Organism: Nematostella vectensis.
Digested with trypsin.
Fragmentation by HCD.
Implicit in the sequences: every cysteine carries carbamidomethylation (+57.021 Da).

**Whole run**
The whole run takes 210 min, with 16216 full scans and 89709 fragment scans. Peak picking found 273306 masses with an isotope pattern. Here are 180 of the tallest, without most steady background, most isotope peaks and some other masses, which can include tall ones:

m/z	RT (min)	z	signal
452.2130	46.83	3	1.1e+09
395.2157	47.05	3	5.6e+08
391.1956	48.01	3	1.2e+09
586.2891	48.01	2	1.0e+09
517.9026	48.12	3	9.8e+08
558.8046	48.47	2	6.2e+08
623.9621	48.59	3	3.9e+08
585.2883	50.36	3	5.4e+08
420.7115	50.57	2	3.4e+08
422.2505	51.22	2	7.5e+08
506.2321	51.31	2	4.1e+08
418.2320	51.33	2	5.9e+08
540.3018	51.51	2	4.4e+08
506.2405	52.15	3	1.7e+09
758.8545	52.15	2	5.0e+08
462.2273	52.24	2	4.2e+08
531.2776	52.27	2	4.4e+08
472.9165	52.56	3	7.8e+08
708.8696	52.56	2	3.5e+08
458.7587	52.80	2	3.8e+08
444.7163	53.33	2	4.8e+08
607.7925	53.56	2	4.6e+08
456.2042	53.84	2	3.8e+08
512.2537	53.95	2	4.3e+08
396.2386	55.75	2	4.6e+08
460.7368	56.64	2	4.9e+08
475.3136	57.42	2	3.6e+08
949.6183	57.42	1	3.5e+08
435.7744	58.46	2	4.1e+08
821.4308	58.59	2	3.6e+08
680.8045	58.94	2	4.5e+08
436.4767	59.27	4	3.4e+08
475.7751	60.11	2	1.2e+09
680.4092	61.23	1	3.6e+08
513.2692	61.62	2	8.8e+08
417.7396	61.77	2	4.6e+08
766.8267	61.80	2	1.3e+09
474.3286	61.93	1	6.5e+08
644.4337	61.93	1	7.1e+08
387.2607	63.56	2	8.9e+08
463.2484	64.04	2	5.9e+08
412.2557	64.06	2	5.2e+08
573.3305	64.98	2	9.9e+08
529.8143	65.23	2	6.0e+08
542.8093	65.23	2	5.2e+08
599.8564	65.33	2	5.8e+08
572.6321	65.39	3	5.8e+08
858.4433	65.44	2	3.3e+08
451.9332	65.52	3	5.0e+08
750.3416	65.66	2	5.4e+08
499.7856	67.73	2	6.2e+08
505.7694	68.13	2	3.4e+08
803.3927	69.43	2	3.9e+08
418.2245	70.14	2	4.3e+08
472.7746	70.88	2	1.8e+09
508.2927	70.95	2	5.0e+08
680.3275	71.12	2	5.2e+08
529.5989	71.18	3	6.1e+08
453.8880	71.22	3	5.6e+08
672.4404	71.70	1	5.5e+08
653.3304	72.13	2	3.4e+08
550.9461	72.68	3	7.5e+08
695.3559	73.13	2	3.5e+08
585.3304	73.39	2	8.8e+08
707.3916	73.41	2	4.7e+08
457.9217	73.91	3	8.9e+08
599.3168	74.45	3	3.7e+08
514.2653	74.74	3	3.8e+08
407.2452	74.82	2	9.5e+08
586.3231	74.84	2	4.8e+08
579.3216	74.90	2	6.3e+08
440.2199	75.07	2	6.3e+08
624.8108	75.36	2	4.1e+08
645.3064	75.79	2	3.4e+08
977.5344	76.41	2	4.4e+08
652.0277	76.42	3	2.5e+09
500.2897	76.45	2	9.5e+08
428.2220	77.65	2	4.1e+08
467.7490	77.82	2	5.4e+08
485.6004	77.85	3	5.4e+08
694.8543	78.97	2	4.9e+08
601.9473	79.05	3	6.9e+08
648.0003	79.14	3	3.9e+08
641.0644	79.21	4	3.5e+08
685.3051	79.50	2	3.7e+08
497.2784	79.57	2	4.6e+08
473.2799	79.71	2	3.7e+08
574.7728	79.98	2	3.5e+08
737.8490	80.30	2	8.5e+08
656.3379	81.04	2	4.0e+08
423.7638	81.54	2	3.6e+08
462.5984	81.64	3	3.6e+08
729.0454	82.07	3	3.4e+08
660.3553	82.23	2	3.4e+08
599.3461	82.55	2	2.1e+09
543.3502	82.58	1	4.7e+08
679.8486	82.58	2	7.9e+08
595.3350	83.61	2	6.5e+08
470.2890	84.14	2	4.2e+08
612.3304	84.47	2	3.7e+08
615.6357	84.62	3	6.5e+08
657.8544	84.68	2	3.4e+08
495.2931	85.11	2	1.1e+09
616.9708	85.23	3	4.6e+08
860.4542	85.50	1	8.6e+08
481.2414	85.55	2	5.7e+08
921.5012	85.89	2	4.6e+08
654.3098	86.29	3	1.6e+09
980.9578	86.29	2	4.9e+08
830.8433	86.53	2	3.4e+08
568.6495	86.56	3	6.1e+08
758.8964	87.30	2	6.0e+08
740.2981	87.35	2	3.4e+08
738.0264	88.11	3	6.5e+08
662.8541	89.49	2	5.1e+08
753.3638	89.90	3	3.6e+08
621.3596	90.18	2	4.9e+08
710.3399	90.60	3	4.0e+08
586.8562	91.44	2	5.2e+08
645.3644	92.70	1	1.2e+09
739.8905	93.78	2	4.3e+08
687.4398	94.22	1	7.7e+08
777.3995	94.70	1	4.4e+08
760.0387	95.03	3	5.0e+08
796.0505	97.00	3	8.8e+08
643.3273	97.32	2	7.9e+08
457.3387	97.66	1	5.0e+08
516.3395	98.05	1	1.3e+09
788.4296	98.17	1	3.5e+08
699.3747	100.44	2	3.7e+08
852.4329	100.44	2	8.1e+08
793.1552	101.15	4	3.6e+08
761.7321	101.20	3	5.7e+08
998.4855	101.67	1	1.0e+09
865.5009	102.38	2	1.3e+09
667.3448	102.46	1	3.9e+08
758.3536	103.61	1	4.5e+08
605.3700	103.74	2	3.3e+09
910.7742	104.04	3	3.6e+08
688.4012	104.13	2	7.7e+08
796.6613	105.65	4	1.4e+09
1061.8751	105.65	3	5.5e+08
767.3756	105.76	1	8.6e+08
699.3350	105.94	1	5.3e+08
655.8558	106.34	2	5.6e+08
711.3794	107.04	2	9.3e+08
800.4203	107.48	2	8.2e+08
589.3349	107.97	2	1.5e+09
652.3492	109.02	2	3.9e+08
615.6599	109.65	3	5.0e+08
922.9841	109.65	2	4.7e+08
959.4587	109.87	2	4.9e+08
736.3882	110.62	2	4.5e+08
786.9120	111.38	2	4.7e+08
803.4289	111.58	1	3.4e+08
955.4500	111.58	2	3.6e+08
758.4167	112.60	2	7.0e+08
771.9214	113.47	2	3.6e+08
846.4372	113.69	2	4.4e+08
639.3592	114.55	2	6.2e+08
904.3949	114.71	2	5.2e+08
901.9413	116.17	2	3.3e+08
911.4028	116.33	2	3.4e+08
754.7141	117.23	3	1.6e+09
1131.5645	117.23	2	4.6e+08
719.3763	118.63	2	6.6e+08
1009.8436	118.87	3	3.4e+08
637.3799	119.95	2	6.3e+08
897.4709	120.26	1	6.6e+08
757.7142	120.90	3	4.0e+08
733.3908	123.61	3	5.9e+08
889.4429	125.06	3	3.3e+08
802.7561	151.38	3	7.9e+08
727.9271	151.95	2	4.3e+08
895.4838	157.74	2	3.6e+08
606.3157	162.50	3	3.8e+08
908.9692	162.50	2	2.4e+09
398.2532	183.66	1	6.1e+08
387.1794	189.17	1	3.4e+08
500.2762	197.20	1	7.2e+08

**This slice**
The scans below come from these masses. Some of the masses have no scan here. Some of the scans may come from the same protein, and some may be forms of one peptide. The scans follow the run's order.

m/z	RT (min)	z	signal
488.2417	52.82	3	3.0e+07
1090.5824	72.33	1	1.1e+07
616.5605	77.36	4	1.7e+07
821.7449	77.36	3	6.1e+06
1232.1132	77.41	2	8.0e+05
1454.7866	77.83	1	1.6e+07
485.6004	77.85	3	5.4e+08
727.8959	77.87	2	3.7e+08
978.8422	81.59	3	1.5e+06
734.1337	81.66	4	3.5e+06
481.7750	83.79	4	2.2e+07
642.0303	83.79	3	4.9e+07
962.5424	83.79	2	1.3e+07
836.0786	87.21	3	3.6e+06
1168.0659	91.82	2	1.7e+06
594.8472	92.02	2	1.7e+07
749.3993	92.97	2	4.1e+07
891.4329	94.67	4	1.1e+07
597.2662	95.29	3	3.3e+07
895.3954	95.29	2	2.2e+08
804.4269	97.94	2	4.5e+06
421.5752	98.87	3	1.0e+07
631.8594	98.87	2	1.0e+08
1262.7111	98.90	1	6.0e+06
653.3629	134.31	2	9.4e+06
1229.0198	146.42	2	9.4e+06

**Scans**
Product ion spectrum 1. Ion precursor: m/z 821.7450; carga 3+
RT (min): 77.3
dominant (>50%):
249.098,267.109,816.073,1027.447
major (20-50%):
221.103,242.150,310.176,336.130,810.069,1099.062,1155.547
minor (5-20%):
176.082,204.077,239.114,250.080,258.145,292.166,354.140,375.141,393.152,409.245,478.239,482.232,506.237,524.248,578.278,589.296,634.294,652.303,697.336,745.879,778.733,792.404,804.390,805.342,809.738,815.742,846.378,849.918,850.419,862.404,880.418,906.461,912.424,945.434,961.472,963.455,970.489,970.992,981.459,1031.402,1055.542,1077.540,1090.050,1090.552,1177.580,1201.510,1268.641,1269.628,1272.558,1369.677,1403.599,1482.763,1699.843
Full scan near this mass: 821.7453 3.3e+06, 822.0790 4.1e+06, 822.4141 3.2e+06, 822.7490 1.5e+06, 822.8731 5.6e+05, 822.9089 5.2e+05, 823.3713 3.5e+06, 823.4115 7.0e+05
Assigned peaks: 239.114: a2; 242.150: int LQ; 249.098: b2-H2O; 258.145: int SGL; 267.109: b2; 292.166: y2-H2O; 310.176: y2; 336.130: b3-H2O; 354.140: b3; 393.152: b4-H2O; 409.245: y3; 482.232: b9-H2O(2+); 506.237: b5-H2O; 524.248: b5; 578.278: y9(2+); 589.296: b11-H2O(2+); 634.294: b6-H2O; 652.303: b6; 697.336: y5; 778.733: y20(3+); 792.404: y13(2+); 815.742: precursor-H2O(3+); 816.073: precursor-NH3(3+); 849.918: y14(2+); 850.419: y14(2+)+i; 862.404: b8-H2O; 880.418: b8; 906.461: y15(2+); 912.424: y7; 961.472: y16-H2O(2+); 963.455: b9-H2O; 970.489: y16(2+); 970.992: y16(2+)+i; 981.459: b9; 1027.447: y8; 1055.542: y18(2+); 1077.540: b19(2+); 1090.050: y19-H2O(2+); 1090.552: y19-NH3(2+); 1099.062: y19(2+); 1155.547: y9; 1177.580: b11-H2O; 1268.641: y10; 1369.677: y11; 1482.763: y12
Leading candidate: EHSGLQLDTLTLKDTNCQVYK
Confidence: high, 99%
Other candidates: -
Protein: ZP domain-containing protein (NEMVEDRAFT_v1g204835, A7S0C8)

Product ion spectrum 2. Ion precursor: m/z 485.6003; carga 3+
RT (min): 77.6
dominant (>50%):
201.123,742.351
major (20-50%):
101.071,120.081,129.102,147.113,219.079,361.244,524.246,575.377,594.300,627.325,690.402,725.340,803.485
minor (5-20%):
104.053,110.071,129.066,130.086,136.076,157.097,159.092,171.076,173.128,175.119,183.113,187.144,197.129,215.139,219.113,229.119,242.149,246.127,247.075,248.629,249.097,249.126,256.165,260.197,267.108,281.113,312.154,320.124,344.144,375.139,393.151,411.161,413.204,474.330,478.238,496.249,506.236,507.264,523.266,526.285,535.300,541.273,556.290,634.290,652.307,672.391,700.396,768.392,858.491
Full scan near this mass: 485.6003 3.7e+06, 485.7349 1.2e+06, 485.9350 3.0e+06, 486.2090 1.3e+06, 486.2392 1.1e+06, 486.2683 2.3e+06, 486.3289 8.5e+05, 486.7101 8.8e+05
Against scan 1, the neutral mass is about 1008.43 Da lighter. Shared peaks include that scan's b2, b5 and b6. Moved by the same mass: scan 1's y9 to 147.113 (y1 here), y11 to 361.244 (y3 here), y12 to 474.330 (y4 here).
Assigned peaks: 101.071: immonium Q; 110.071: immonium H; 129.102: y1-H2O; 130.086: y1-NH3; 147.113: y1; 249.097: b2-H2O; 260.197: y2; 267.108: b2; 361.244: y3; 393.151: b4-H2O; 411.161: b4; 474.330: y4; 496.249: a5; 506.236: b5-H2O; 524.246: b5; 575.377: y5; 634.290: b6-H2O; 652.307: b6; 672.391: y6-H2O; 690.402: y6; 803.485: y7
Leading candidate: EHSGLQLDTLTLK
Confidence: high, 99%
Other candidates: -
Protein: ZP domain-containing protein (NEMVEDRAFT_v1g204835, A7S0C8)

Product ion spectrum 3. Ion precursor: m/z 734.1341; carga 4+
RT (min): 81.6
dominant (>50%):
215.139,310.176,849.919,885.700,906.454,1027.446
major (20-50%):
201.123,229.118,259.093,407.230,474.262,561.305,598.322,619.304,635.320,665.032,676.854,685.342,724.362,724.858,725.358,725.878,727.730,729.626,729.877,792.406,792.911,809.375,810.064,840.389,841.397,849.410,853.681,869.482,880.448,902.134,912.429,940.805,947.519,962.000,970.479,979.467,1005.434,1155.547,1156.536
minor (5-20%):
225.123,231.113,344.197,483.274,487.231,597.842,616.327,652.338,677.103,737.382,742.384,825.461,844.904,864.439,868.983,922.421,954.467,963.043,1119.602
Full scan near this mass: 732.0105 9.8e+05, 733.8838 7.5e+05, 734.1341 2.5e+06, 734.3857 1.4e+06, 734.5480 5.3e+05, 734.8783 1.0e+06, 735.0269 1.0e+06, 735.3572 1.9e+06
Assigned peaks: 201.123: a2; 229.118: b2; 310.176: y2; 561.305: b10(2+); 676.854: y23(4+); 677.103: y23(4+)+i; 685.342: y11(2+); 725.878: b13(2+); 729.626: precursor-NH3(4+); 729.877: precursor-NH3(4+)+i; 792.406: y13(2+); 792.911: y13(2+)+i; 841.397: y14-NH3(2+); 849.919: y14(2+); 864.439: y22(3+); 880.448: b8; 902.134: y23(3+); 906.454: y15(2+); 912.429: y7; 970.479: y16(2+); 1027.446: y8; 1155.547: y9
Leading candidate: LDIKEHSGLQLDTLTLKDTNCQVYK isolated at M+1
Confidence: high, 99%
Other candidates: -
Protein: ZP domain-containing protein (NEMVEDRAFT_v1g204835, A7S0C8)

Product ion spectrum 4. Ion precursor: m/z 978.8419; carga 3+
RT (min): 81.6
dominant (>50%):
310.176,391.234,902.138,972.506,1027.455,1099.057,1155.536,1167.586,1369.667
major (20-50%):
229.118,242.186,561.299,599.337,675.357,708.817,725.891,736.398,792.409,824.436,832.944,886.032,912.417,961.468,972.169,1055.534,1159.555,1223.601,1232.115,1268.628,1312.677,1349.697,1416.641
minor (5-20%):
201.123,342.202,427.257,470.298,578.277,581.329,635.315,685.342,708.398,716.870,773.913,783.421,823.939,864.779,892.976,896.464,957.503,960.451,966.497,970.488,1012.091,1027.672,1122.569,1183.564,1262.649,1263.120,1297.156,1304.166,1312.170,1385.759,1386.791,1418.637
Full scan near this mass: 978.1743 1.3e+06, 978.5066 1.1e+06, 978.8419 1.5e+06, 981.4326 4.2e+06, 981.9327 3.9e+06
Assigned peaks: 201.123: a2; 229.118: b2; 242.186: int IK; 310.176: y2; 342.202: b3; 391.234: y3-H2O; 470.298: b4; 561.299: b10(2+); 578.277: y9(2+); 581.329: b5-H2O; 599.337: b5; 675.357: b12(2+); 685.342: y11(2+); 708.398: a6; 716.870: b13-H2O(2+); 725.891: b13(2+); 736.398: b6; 773.913: b14-NH3(2+); 792.409: y13(2+); 823.939: b15-H2O(2+); 824.436: b15-NH3(2+); 832.944: b15(2+); 902.138: y23(3+); 912.417: y7; 970.488: y16(2+); 972.169: precursor-H2O(3+); 972.506: precursor-NH3(3+); 1027.455: y8; 1055.534: y18(2+); 1099.057: y19(2+); 1155.536: y9; 1167.586: y20(2+); 1223.601: y21-NH3(2+); 1232.115: y21(2+); 1262.649: b22(2+); 1268.628: y10; 1312.170: b23(2+); 1312.677: b23(2+)+i; 1349.697: b12; 1369.667: y11
Leading candidate: LDIKEHSGLQLDTLTLKDTNCQVYK isolated at M+2
Confidence: high, 99%
Other candidates: -
Protein: ZP domain-containing protein (NEMVEDRAFT_v1g204835, A7S0C8)

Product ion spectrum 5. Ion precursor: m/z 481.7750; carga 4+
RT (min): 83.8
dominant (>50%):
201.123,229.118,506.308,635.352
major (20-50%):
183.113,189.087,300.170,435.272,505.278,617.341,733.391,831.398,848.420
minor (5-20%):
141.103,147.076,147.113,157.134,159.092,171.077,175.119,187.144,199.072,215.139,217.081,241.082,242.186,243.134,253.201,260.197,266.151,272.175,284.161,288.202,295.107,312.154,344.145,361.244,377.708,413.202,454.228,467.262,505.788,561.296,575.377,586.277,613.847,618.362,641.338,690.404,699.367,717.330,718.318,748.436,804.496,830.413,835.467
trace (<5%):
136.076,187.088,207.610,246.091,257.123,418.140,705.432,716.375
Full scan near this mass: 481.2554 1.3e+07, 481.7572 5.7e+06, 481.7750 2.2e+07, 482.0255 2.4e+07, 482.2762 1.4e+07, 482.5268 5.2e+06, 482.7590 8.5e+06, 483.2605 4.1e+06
Compared with scan 2, this peptide measures about 469.29 Da heavier. The peaks in common include that scan's y1, y2, y3, y5 and y6.
Assigned peaks: 147.113: y1; 201.123: a2; 229.118: b2; 242.186: y2-H2O; 260.197: y2; 300.170: b5(2+); 361.244: y3; 561.296: b10(2+); 575.377: y5; 690.404: y6
Leading candidate: LDIKEHSGLQLDTLTLK
Confidence: high, 99%
Other candidates: -
Protein: ZP domain-containing protein (NEMVEDRAFT_v1g204835, A7S0C8)

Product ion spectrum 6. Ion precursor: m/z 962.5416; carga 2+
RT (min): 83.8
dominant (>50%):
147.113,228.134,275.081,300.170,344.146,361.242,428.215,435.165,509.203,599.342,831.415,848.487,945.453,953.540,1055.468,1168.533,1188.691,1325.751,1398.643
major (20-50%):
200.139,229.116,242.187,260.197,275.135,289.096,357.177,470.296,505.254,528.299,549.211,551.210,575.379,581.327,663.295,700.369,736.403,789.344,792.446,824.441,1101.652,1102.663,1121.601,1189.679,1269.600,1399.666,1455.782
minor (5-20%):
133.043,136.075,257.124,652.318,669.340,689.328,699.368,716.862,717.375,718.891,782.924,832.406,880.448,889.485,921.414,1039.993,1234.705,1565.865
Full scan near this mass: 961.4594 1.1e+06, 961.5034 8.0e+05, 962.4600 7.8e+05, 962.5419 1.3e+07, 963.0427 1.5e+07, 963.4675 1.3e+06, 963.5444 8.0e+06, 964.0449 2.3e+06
Same neutral mass as scan 5, in a different charge state and at about the same time. The peaks in common include scan 5's b2, y1, y2, y3 and y5.
Assigned peaks: 147.113: y1; 229.116: b2; 242.187: y2-H2O; 260.197: y2; 357.177: int QLD; 361.242: y3; 470.296: b4; 575.379: y5; 581.327: b5-H2O; 599.342: b5; 716.862: b13-H2O(2+); 717.375: b13-NH3(2+); 718.891: y13-H2O(2+); 736.403: b6; 782.924: y14-H2O(2+); 824.441: b15-NH3(2+); 848.487: y15(2+); 880.448: b8; 889.485: b16(2+); 953.540: precursor-H2O(2+); 1101.652: y10; 1102.663: y10+i; 1121.601: b10; 1188.691: y11; 1325.751: y12; 1565.865: y14-NH3
Leading candidate: LDIKEHSGLQLDTLTLK
Confidence: high, 99%
Other candidates: -
Protein: ZP domain-containing protein (NEMVEDRAFT_v1g204835, A7S0C8)

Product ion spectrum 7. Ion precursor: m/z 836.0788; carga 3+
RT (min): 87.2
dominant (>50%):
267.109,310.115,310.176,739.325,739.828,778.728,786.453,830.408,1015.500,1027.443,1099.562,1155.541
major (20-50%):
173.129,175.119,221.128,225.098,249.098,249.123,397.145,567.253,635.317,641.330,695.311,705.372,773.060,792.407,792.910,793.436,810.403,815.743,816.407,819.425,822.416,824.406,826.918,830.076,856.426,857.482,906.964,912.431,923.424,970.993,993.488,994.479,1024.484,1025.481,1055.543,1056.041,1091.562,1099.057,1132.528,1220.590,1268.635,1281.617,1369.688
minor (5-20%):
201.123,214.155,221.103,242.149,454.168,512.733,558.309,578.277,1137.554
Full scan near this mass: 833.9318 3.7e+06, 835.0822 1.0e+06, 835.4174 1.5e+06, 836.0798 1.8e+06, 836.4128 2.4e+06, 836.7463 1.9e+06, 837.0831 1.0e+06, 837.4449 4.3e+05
Relative to scan 1, the neutral mass is about 43.00 Da heavier. The peaks in common include that scan's y9, y9(2+), y10, y11, y13(2+), y18(2+), y19(2+) and y20(3+). Shifted by that mass: scan 1's b2 to 310.115, b3 to 397.145, b5 to 567.253, b6 to 695.311, b8 to 923.424.
Assigned peaks: 310.115: b2; 310.176: y2; 397.145: b3; 454.168: b4; 512.733: b9(2+); 567.253: b5; 578.277: y9(2+); 695.311: b6; 778.728: y20(3+); 792.407: y13(2+); 792.910: y13(2+)+i; 830.076: precursor-H2O(3+); 830.408: precursor-NH3(3+); 912.431: y7; 923.424: b8; 1024.484: b9; 1025.481: b9+i; 1027.443: y8; 1055.543: y18(2+); 1056.041: y18(2+)+i; 1099.057: y19(2+); 1099.562: y19(2+)+i; 1137.554: b10; 1155.541: y9; 1220.590: b11-H2O; 1268.635: y10; 1369.688: y11
Leading candidate: [Carbamyl]-EHSGLQLDTLTLKDTNCQVYK
Confidence: low, 55%
Other candidates: -
Protein: ZP domain-containing protein (NEMVEDRAFT_v1g204835, A7S0C8), if the peptide is right

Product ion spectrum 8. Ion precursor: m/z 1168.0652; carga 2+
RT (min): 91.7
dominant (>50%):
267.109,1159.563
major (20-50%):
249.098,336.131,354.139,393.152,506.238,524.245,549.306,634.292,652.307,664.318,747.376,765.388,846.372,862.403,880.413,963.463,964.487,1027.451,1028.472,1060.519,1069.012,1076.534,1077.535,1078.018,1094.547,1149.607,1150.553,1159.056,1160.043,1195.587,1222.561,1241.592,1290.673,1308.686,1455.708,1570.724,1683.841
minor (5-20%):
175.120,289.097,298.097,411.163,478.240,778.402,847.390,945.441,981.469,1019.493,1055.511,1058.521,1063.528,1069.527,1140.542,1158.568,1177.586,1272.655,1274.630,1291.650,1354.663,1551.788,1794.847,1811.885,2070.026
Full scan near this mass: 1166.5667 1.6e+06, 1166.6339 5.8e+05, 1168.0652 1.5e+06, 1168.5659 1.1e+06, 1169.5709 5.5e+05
Against scan 1, this peptide measures about 128.10 Da lighter. Shared peaks include scan 1's b2, b3, b5, b6, b8, b9 and b19(2+). Moved by the same mass: that scan's y9 to 1027.451 (y8 here), y10 to 1140.542 (y9 here), y11 to 1241.592 (y10 here), y12 to 1354.663 (y11 here).
Assigned peaks: 249.098: b2-H2O; 267.109: b2; 289.097: int CQ; 336.131: b3-H2O; 354.139: b3; 393.152: b4-H2O; 411.163: b4; 506.238: b5-H2O; 524.245: b5; 634.292: b6-H2O; 652.307: b6; 747.376: b7-H2O; 765.388: b7; 862.403: b8-H2O; 880.413: b8; 963.463: b9-H2O; 981.469: b9; 1019.493: b18-NH3(2+); 1027.451: y8; 1069.012: b19-NH3(2+); 1076.534: b10-H2O; 1077.535: b19(2+); 1094.547: b10; 1140.542: y9; 1159.056: precursor-H2O(2+); 1159.563: precursor-NH3(2+); 1177.586: b11-H2O; 1195.587: b11; 1241.592: y10; 1290.673: b12-H2O; 1291.650: b12-NH3; 1308.686: b12; 1354.663: y11; 1455.708: y12; 1551.788: b14; 1570.724: y13; 1683.841: y14; 1794.847: y15-NH3; 1811.885: y15
Leading candidate: EHSGLQLDTLTLKDTNCQVY
Confidence: high, 99%
Other candidates: -
Protein: ZP domain-containing protein (NEMVEDRAFT_v1g204835, A7S0C8)

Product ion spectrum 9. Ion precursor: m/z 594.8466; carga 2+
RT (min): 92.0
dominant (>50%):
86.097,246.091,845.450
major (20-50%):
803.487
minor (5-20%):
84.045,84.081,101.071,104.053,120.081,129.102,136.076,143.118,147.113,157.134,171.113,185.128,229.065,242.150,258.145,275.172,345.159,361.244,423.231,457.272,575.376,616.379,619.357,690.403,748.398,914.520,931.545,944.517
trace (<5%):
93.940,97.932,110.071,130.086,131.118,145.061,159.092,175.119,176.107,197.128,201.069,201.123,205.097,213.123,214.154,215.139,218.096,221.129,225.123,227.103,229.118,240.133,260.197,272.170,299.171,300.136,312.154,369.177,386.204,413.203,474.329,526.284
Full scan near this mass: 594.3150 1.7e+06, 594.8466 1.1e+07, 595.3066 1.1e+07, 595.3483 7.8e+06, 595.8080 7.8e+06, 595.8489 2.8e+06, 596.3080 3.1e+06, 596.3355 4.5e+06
Compared with scan 2, the neutral mass is about 266.10 Da lighter. Recurring here: that scan's y1, y2, y3, y4, y5, y6 and y7. Moved by the same mass: scan 2's b4 to 145.061 (b2 here), b5 to 258.145 (b3 here), b6 to 386.204 (b4 here).
Assigned peaks: 84.045: immonium Q-NH3; 84.081: immonium K-NH3; 86.097: immonium L/I; 101.071: immonium Q; 129.102: y1-H2O; 130.086: y1-NH3; 145.061: b2; 147.113: y1; 240.133: b3-H2O; 258.145: b3; 260.197: y2; 299.171: int GLQ; 361.244: y3; 369.177: b4-NH3; 386.204: b4; 457.272: y8-H2O(2+); 474.329: y4; 575.376: y5; 690.403: y6; 803.487: y7; 914.520: y8-NH3; 931.545: y8
Leading candidate: SGLQLDTLTLK
Confidence: high, 99%
Other candidates: -
Protein: ZP domain-containing protein (NEMVEDRAFT_v1g204835, A7S0C8)

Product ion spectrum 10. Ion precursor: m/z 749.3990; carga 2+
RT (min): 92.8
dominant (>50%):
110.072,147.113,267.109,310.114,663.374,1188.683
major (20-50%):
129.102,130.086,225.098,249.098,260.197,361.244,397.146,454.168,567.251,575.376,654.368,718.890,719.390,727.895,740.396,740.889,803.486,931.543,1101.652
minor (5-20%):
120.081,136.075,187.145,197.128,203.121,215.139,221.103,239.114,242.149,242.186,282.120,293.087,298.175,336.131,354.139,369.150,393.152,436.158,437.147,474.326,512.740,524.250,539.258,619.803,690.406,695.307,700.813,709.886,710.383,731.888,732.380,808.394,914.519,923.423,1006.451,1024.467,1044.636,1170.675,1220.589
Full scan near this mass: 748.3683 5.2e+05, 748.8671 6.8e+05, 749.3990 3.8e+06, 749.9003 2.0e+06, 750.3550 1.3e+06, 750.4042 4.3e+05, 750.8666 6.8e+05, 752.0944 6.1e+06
Relative to scan 2, this peptide measures about 43.00 Da heavier. Recurring here: that scan's y1, y2, y3, y4, y5, y6 and y7. Moved by the same mass: scan 2's b2 to 310.114, b4 to 454.168, b5 to 567.251, b6 to 695.307.
Assigned peaks: 110.072: immonium H; 129.102: y1-H2O; 130.086: y1-NH3; 147.113: y1; 187.145: int TL-CO; 197.128: int TL-H2O; 215.139: int TL; 225.098: int HS; 242.149: int LQ; 242.186: y2-H2O; 260.197: y2; 282.120: a2; 310.114: b2; 361.244: y3; 369.150: a3; 397.146: b3; 436.158: b4-H2O; 454.168: b4; 474.326: y4; 512.740: b9(2+); 539.258: a5; 567.251: b5; 575.376: y5; 619.803: b11(2+); 654.368: y12-H2O(2+); 663.374: y12(2+); 690.406: y6; 695.307: b6; 740.396: precursor-H2O(2+); 740.889: precursor-NH3(2+); 803.486: y7; 808.394: b7; 914.519: y8-NH3; 923.423: b8; 931.543: y8; 1006.451: b9-H2O; 1024.467: b9; 1044.636: y9; 1101.652: y10; 1170.675: y11-H2O; 1188.683: y11; 1220.589: b11-H2O
Leading candidate: [Carbamyl]-EHSGLQLDTLTLK
Confidence: fairly high, 90%
Other candidates: -
Protein: ZP domain-containing protein (NEMVEDRAFT_v1g204835, A7S0C8)

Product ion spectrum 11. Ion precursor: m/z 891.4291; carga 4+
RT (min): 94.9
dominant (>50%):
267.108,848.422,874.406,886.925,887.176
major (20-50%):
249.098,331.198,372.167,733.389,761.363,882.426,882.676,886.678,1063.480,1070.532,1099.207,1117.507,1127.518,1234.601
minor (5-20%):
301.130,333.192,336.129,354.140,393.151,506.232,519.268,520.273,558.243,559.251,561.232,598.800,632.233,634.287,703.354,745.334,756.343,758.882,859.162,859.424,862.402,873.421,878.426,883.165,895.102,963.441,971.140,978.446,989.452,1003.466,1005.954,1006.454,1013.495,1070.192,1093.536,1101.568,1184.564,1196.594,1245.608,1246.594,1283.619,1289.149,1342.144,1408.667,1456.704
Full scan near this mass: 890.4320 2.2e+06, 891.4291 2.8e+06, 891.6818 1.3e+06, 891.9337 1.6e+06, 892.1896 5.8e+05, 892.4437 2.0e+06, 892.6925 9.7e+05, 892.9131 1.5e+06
Assigned peaks: 249.098: b2-H2O; 267.108: b2; 336.129: b3-H2O; 354.140: b3; 393.151: b4-H2O; 506.232: b5-H2O; 559.251: y9(2+); 634.287: b6-H2O; 703.354: y5; 862.402: b8-H2O; 886.678: precursor-H2O(4+); 886.925: precursor-NH3(4+); 887.176: precursor-NH3(4+)+i; 963.441: b9-H2O; 1003.466: y8; 1005.954: y16(2+); 1006.454: y16(2+)+i; 1013.495: y25(3+); 1063.480: y17(2+); 1070.192: y27(3+); 1070.532: y27(3+)+i; 1099.207: y28(3+); 1117.507: y9; 1127.518: y18(2+); 1234.601: y20(2+); 1245.608: y10; 1408.667: y11
Leading candidate: EHSGLQLDTLTLKDTNCQVYKNDGQFAYFR isolated at M+1
Confidence: low, 45%
Other candidates: EHSGLQLDTLTLKDTN[Deamidated]CQVYKNDGQFAYFR (very low, 10%); EHSGLQLDTLTLKDTNCQ[Deamidated]VYKNDGQFAYFR (very low, 5%)
Protein: ZP domain-containing protein (NEMVEDRAFT_v1g204835, A7S0C8), if the peptide is right

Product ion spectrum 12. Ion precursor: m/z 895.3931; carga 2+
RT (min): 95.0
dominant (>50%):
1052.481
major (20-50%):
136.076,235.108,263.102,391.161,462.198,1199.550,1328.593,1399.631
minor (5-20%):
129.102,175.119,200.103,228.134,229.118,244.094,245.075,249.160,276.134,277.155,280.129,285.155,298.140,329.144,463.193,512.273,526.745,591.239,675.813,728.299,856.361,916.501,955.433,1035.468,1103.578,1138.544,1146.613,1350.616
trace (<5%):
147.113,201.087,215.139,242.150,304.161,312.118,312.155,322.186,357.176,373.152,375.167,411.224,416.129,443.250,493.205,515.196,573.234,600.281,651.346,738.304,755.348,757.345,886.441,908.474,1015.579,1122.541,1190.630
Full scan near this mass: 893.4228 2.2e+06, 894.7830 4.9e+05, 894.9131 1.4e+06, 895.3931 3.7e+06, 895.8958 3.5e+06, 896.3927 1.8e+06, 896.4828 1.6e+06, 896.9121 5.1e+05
Assigned peaks: 136.076: immonium Y; 175.119: y1; 200.103: int QA; 201.087: int AE; 228.134: int VQ; 235.108: a2; 263.102: b2; 276.134: int FQ; 304.161: y2; 329.144: int QAE; 373.152: b3-H2O; 391.161: b3; 462.198: b4; 526.745: y8(2+); 573.234: b5-H2O; 591.239: b5; 600.281: y9(2+); 728.299: y5; 738.304: b6; 755.348: y12-H2O(2+); 856.361: y6; 955.433: y7; 1052.481: y8; 1199.550: y9; 1328.593: y10; 1399.631: y11
Leading candidate: DFQAEFPVQCTYER
Confidence: high, 99%
Other candidates: -
Protein: ZP domain-containing protein (NEMVEDRAFT_v1g204835, A7S0C8)

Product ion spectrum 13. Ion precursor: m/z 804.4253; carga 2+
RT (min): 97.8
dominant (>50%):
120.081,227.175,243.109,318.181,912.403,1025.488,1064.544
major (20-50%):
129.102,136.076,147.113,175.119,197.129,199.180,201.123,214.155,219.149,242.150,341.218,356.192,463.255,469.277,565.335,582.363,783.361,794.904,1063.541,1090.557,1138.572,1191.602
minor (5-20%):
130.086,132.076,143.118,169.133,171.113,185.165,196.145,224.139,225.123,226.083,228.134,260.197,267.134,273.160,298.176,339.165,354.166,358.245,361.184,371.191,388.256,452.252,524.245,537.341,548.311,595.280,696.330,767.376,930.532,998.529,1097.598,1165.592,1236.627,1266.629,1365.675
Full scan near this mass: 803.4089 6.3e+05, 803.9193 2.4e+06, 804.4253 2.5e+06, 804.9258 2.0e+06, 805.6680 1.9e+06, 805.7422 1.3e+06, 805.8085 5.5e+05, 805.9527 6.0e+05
Assigned peaks: 120.081: immonium F; 129.102: y1-H2O; 130.086: y1-NH3; 143.118: a2; 147.113: y1; 171.113: b2; 260.197: y2; 318.181: b3; 388.256: y3; 930.532: y8; 1090.557: y9; 1191.602: y10
Leading candidate: GLFVTCTAQEIQIK
Confidence: high, 98%
Other candidates: -
Protein: ZP domain-containing protein (NEMVEDRAFT_v1g204835, A7S0C8)
Looks chimeric with: LLNQLLESTAYGER (2+), giving 175.119: y1; 227.175: b2; 341.218: b3; 361.184: y3; 469.277: b4; 524.245: y4; 582.363: b5; 595.280: y5; 696.330: y6; 783.361: y7; 912.403: y8; 1025.488: y9; 1138.572: y10; 1266.629: y11

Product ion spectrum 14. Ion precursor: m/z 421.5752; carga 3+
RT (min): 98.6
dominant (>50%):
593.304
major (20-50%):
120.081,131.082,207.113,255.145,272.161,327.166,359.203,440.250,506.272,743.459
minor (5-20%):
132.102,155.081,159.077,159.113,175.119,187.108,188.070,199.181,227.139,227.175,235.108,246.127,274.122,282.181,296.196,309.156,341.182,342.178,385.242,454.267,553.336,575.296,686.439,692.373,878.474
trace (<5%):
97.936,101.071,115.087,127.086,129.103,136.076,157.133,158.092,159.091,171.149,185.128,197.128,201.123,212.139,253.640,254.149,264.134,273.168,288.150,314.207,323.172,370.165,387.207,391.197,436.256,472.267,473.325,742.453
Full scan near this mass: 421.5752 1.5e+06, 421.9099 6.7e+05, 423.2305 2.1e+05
Assigned peaks: 120.081: immonium F; 131.082: a2; 157.133: int AI-CO; 158.092: y1-NH3; 159.077: b2; 159.113: int SV-CO; 175.119: y1; 185.128: int AI; 187.108: int SV; 199.181: int IL-CO; 201.123: int LS; 207.113: int SF-CO; 227.175: int IL; 235.108: int SF; 253.640: y4(2+); 254.149: b3-H2O; 255.145: y2-NH3; 272.161: b3; 288.150: y5-H2O(2+); 296.196: int ILS-H2O; 314.207: int ILS; 342.178: y3-NH3; 359.203: y3; 385.242: b4; 454.267: b5-H2O; 506.272: y4; 553.336: b6-H2O; 575.296: y5-H2O; 593.304: y5; 692.373: y6; 878.474: y8
Leading candidate: SAILSVVSFSPR
Confidence: high, 99%
Other candidates: -
Protein: ZP domain-containing protein (NEMVEDRAFT_v1g204835, A7S0C8)

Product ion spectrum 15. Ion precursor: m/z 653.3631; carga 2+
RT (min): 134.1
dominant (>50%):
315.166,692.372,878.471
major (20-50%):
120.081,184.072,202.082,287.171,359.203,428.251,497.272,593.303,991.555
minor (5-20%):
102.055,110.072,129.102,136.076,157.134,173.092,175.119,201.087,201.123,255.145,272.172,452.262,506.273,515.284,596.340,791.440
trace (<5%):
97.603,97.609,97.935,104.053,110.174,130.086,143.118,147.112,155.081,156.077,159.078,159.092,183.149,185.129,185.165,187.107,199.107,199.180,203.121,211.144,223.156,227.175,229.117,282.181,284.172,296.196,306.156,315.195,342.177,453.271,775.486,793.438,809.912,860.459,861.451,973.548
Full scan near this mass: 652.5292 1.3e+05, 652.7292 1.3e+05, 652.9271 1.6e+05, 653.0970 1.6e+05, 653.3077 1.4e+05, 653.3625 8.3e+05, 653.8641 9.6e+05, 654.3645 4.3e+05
Compared with scan 14, this peptide measures about 43.01 Da heavier. The peaks in common include scan 14's y1, y3, y4, y5, y6 and y8. Moved by the same mass: that scan's b2 to 202.082, b3 to 315.166, b4 to 428.251.
Assigned peaks: 120.081: immonium F; 157.134: int AI-CO; 175.119: y1; 184.072: b2-H2O; 185.129: int AI; 187.107: int SV; 199.180: int IL-CO; 201.123: int LS; 202.082: b2; 227.175: int IL; 255.145: y2-NH3; 272.172: y2; 287.171: a3; 315.166: b3; 342.177: y3-NH3; 359.203: y3; 428.251: b4; 497.272: b5-H2O; 506.273: y4; 515.284: b5; 593.303: y5; 596.340: b6-H2O; 692.372: y6; 791.440: y7; 860.459: y8-H2O; 861.451: y8-NH3; 878.471: y8; 973.548: y9-H2O; 991.555: y9
Leading candidate: [Carbamyl]-SAILSVVSFSPR
Confidence: fairly high, 90%
Other candidates: -
Protein: ZP domain-containing protein (NEMVEDRAFT_v1g204835, A7S0C8)

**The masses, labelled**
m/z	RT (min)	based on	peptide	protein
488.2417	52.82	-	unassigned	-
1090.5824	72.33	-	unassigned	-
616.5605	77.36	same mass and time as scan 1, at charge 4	EHSGLQLDTLTLKDTNCQVYK	ZP domain-containing protein (A7S0C8)
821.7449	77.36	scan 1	EHSGLQLDTLTLKDTNCQVYK	ZP domain-containing protein (A7S0C8)
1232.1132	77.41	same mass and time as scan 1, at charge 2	EHSGLQLDTLTLKDTNCQVYK	ZP domain-containing protein (A7S0C8)
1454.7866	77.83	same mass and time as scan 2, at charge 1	EHSGLQLDTLTLK	ZP domain-containing protein (A7S0C8)
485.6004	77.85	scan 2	EHSGLQLDTLTLK	ZP domain-containing protein (A7S0C8)
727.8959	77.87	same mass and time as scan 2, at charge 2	EHSGLQLDTLTLK	ZP domain-containing protein (A7S0C8)
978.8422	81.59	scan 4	LDIKEHSGLQLDTLTLKDTNCQVYK isolated at M+2	ZP domain-containing protein (A7S0C8)
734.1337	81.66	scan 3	LDIKEHSGLQLDTLTLKDTNCQVYK isolated at M+1	ZP domain-containing protein (A7S0C8)
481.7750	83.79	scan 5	LDIKEHSGLQLDTLTLK	ZP domain-containing protein (A7S0C8)
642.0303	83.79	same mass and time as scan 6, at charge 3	LDIKEHSGLQLDTLTLK	ZP domain-containing protein (A7S0C8)
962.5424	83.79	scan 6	LDIKEHSGLQLDTLTLK	ZP domain-containing protein (A7S0C8)
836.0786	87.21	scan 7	[Carbamyl]-EHSGLQLDTLTLKDTNCQVYK (uncertain)	ZP domain-containing protein (A7S0C8), if the peptide is right
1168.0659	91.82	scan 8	EHSGLQLDTLTLKDTNCQVY	ZP domain-containing protein (A7S0C8)
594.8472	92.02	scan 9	SGLQLDTLTLK	ZP domain-containing protein (A7S0C8)
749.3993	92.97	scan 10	[Carbamyl]-EHSGLQLDTLTLK	ZP domain-containing protein (A7S0C8)
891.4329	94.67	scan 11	EHSGLQLDTLTLKDTNCQVYKNDGQFAYFR isolated at M+1 (only a guess)	ZP domain-containing protein (A7S0C8), if the peptide is right
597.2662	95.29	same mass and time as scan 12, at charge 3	DFQAEFPVQCTYER	ZP domain-containing protein (A7S0C8)
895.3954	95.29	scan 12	DFQAEFPVQCTYER	ZP domain-containing protein (A7S0C8)
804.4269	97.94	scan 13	GLFVTCTAQEIQIK	ZP domain-containing protein (A7S0C8)
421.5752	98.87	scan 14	SAILSVVSFSPR	ZP domain-containing protein (A7S0C8)
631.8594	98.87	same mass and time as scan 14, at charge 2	SAILSVVSFSPR	ZP domain-containing protein (A7S0C8)
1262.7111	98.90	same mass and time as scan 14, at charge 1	SAILSVVSFSPR	ZP domain-containing protein (A7S0C8)
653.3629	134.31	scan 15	[Carbamyl]-SAILSVVSFSPR	ZP domain-containing protein (A7S0C8)
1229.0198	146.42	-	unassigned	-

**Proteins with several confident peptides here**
- Scans 1, 2, 3, 4, 5, 6, 8, 9, 10, 12, 13, 14 and 15: 9 peptides of ZP domain-containing protein (NEMVEDRAFT_v1g204835, A7S0C8). These scans cover residues 66-104 and 152-177 of its 411 residues. Scans 7 and 11 may belong here too.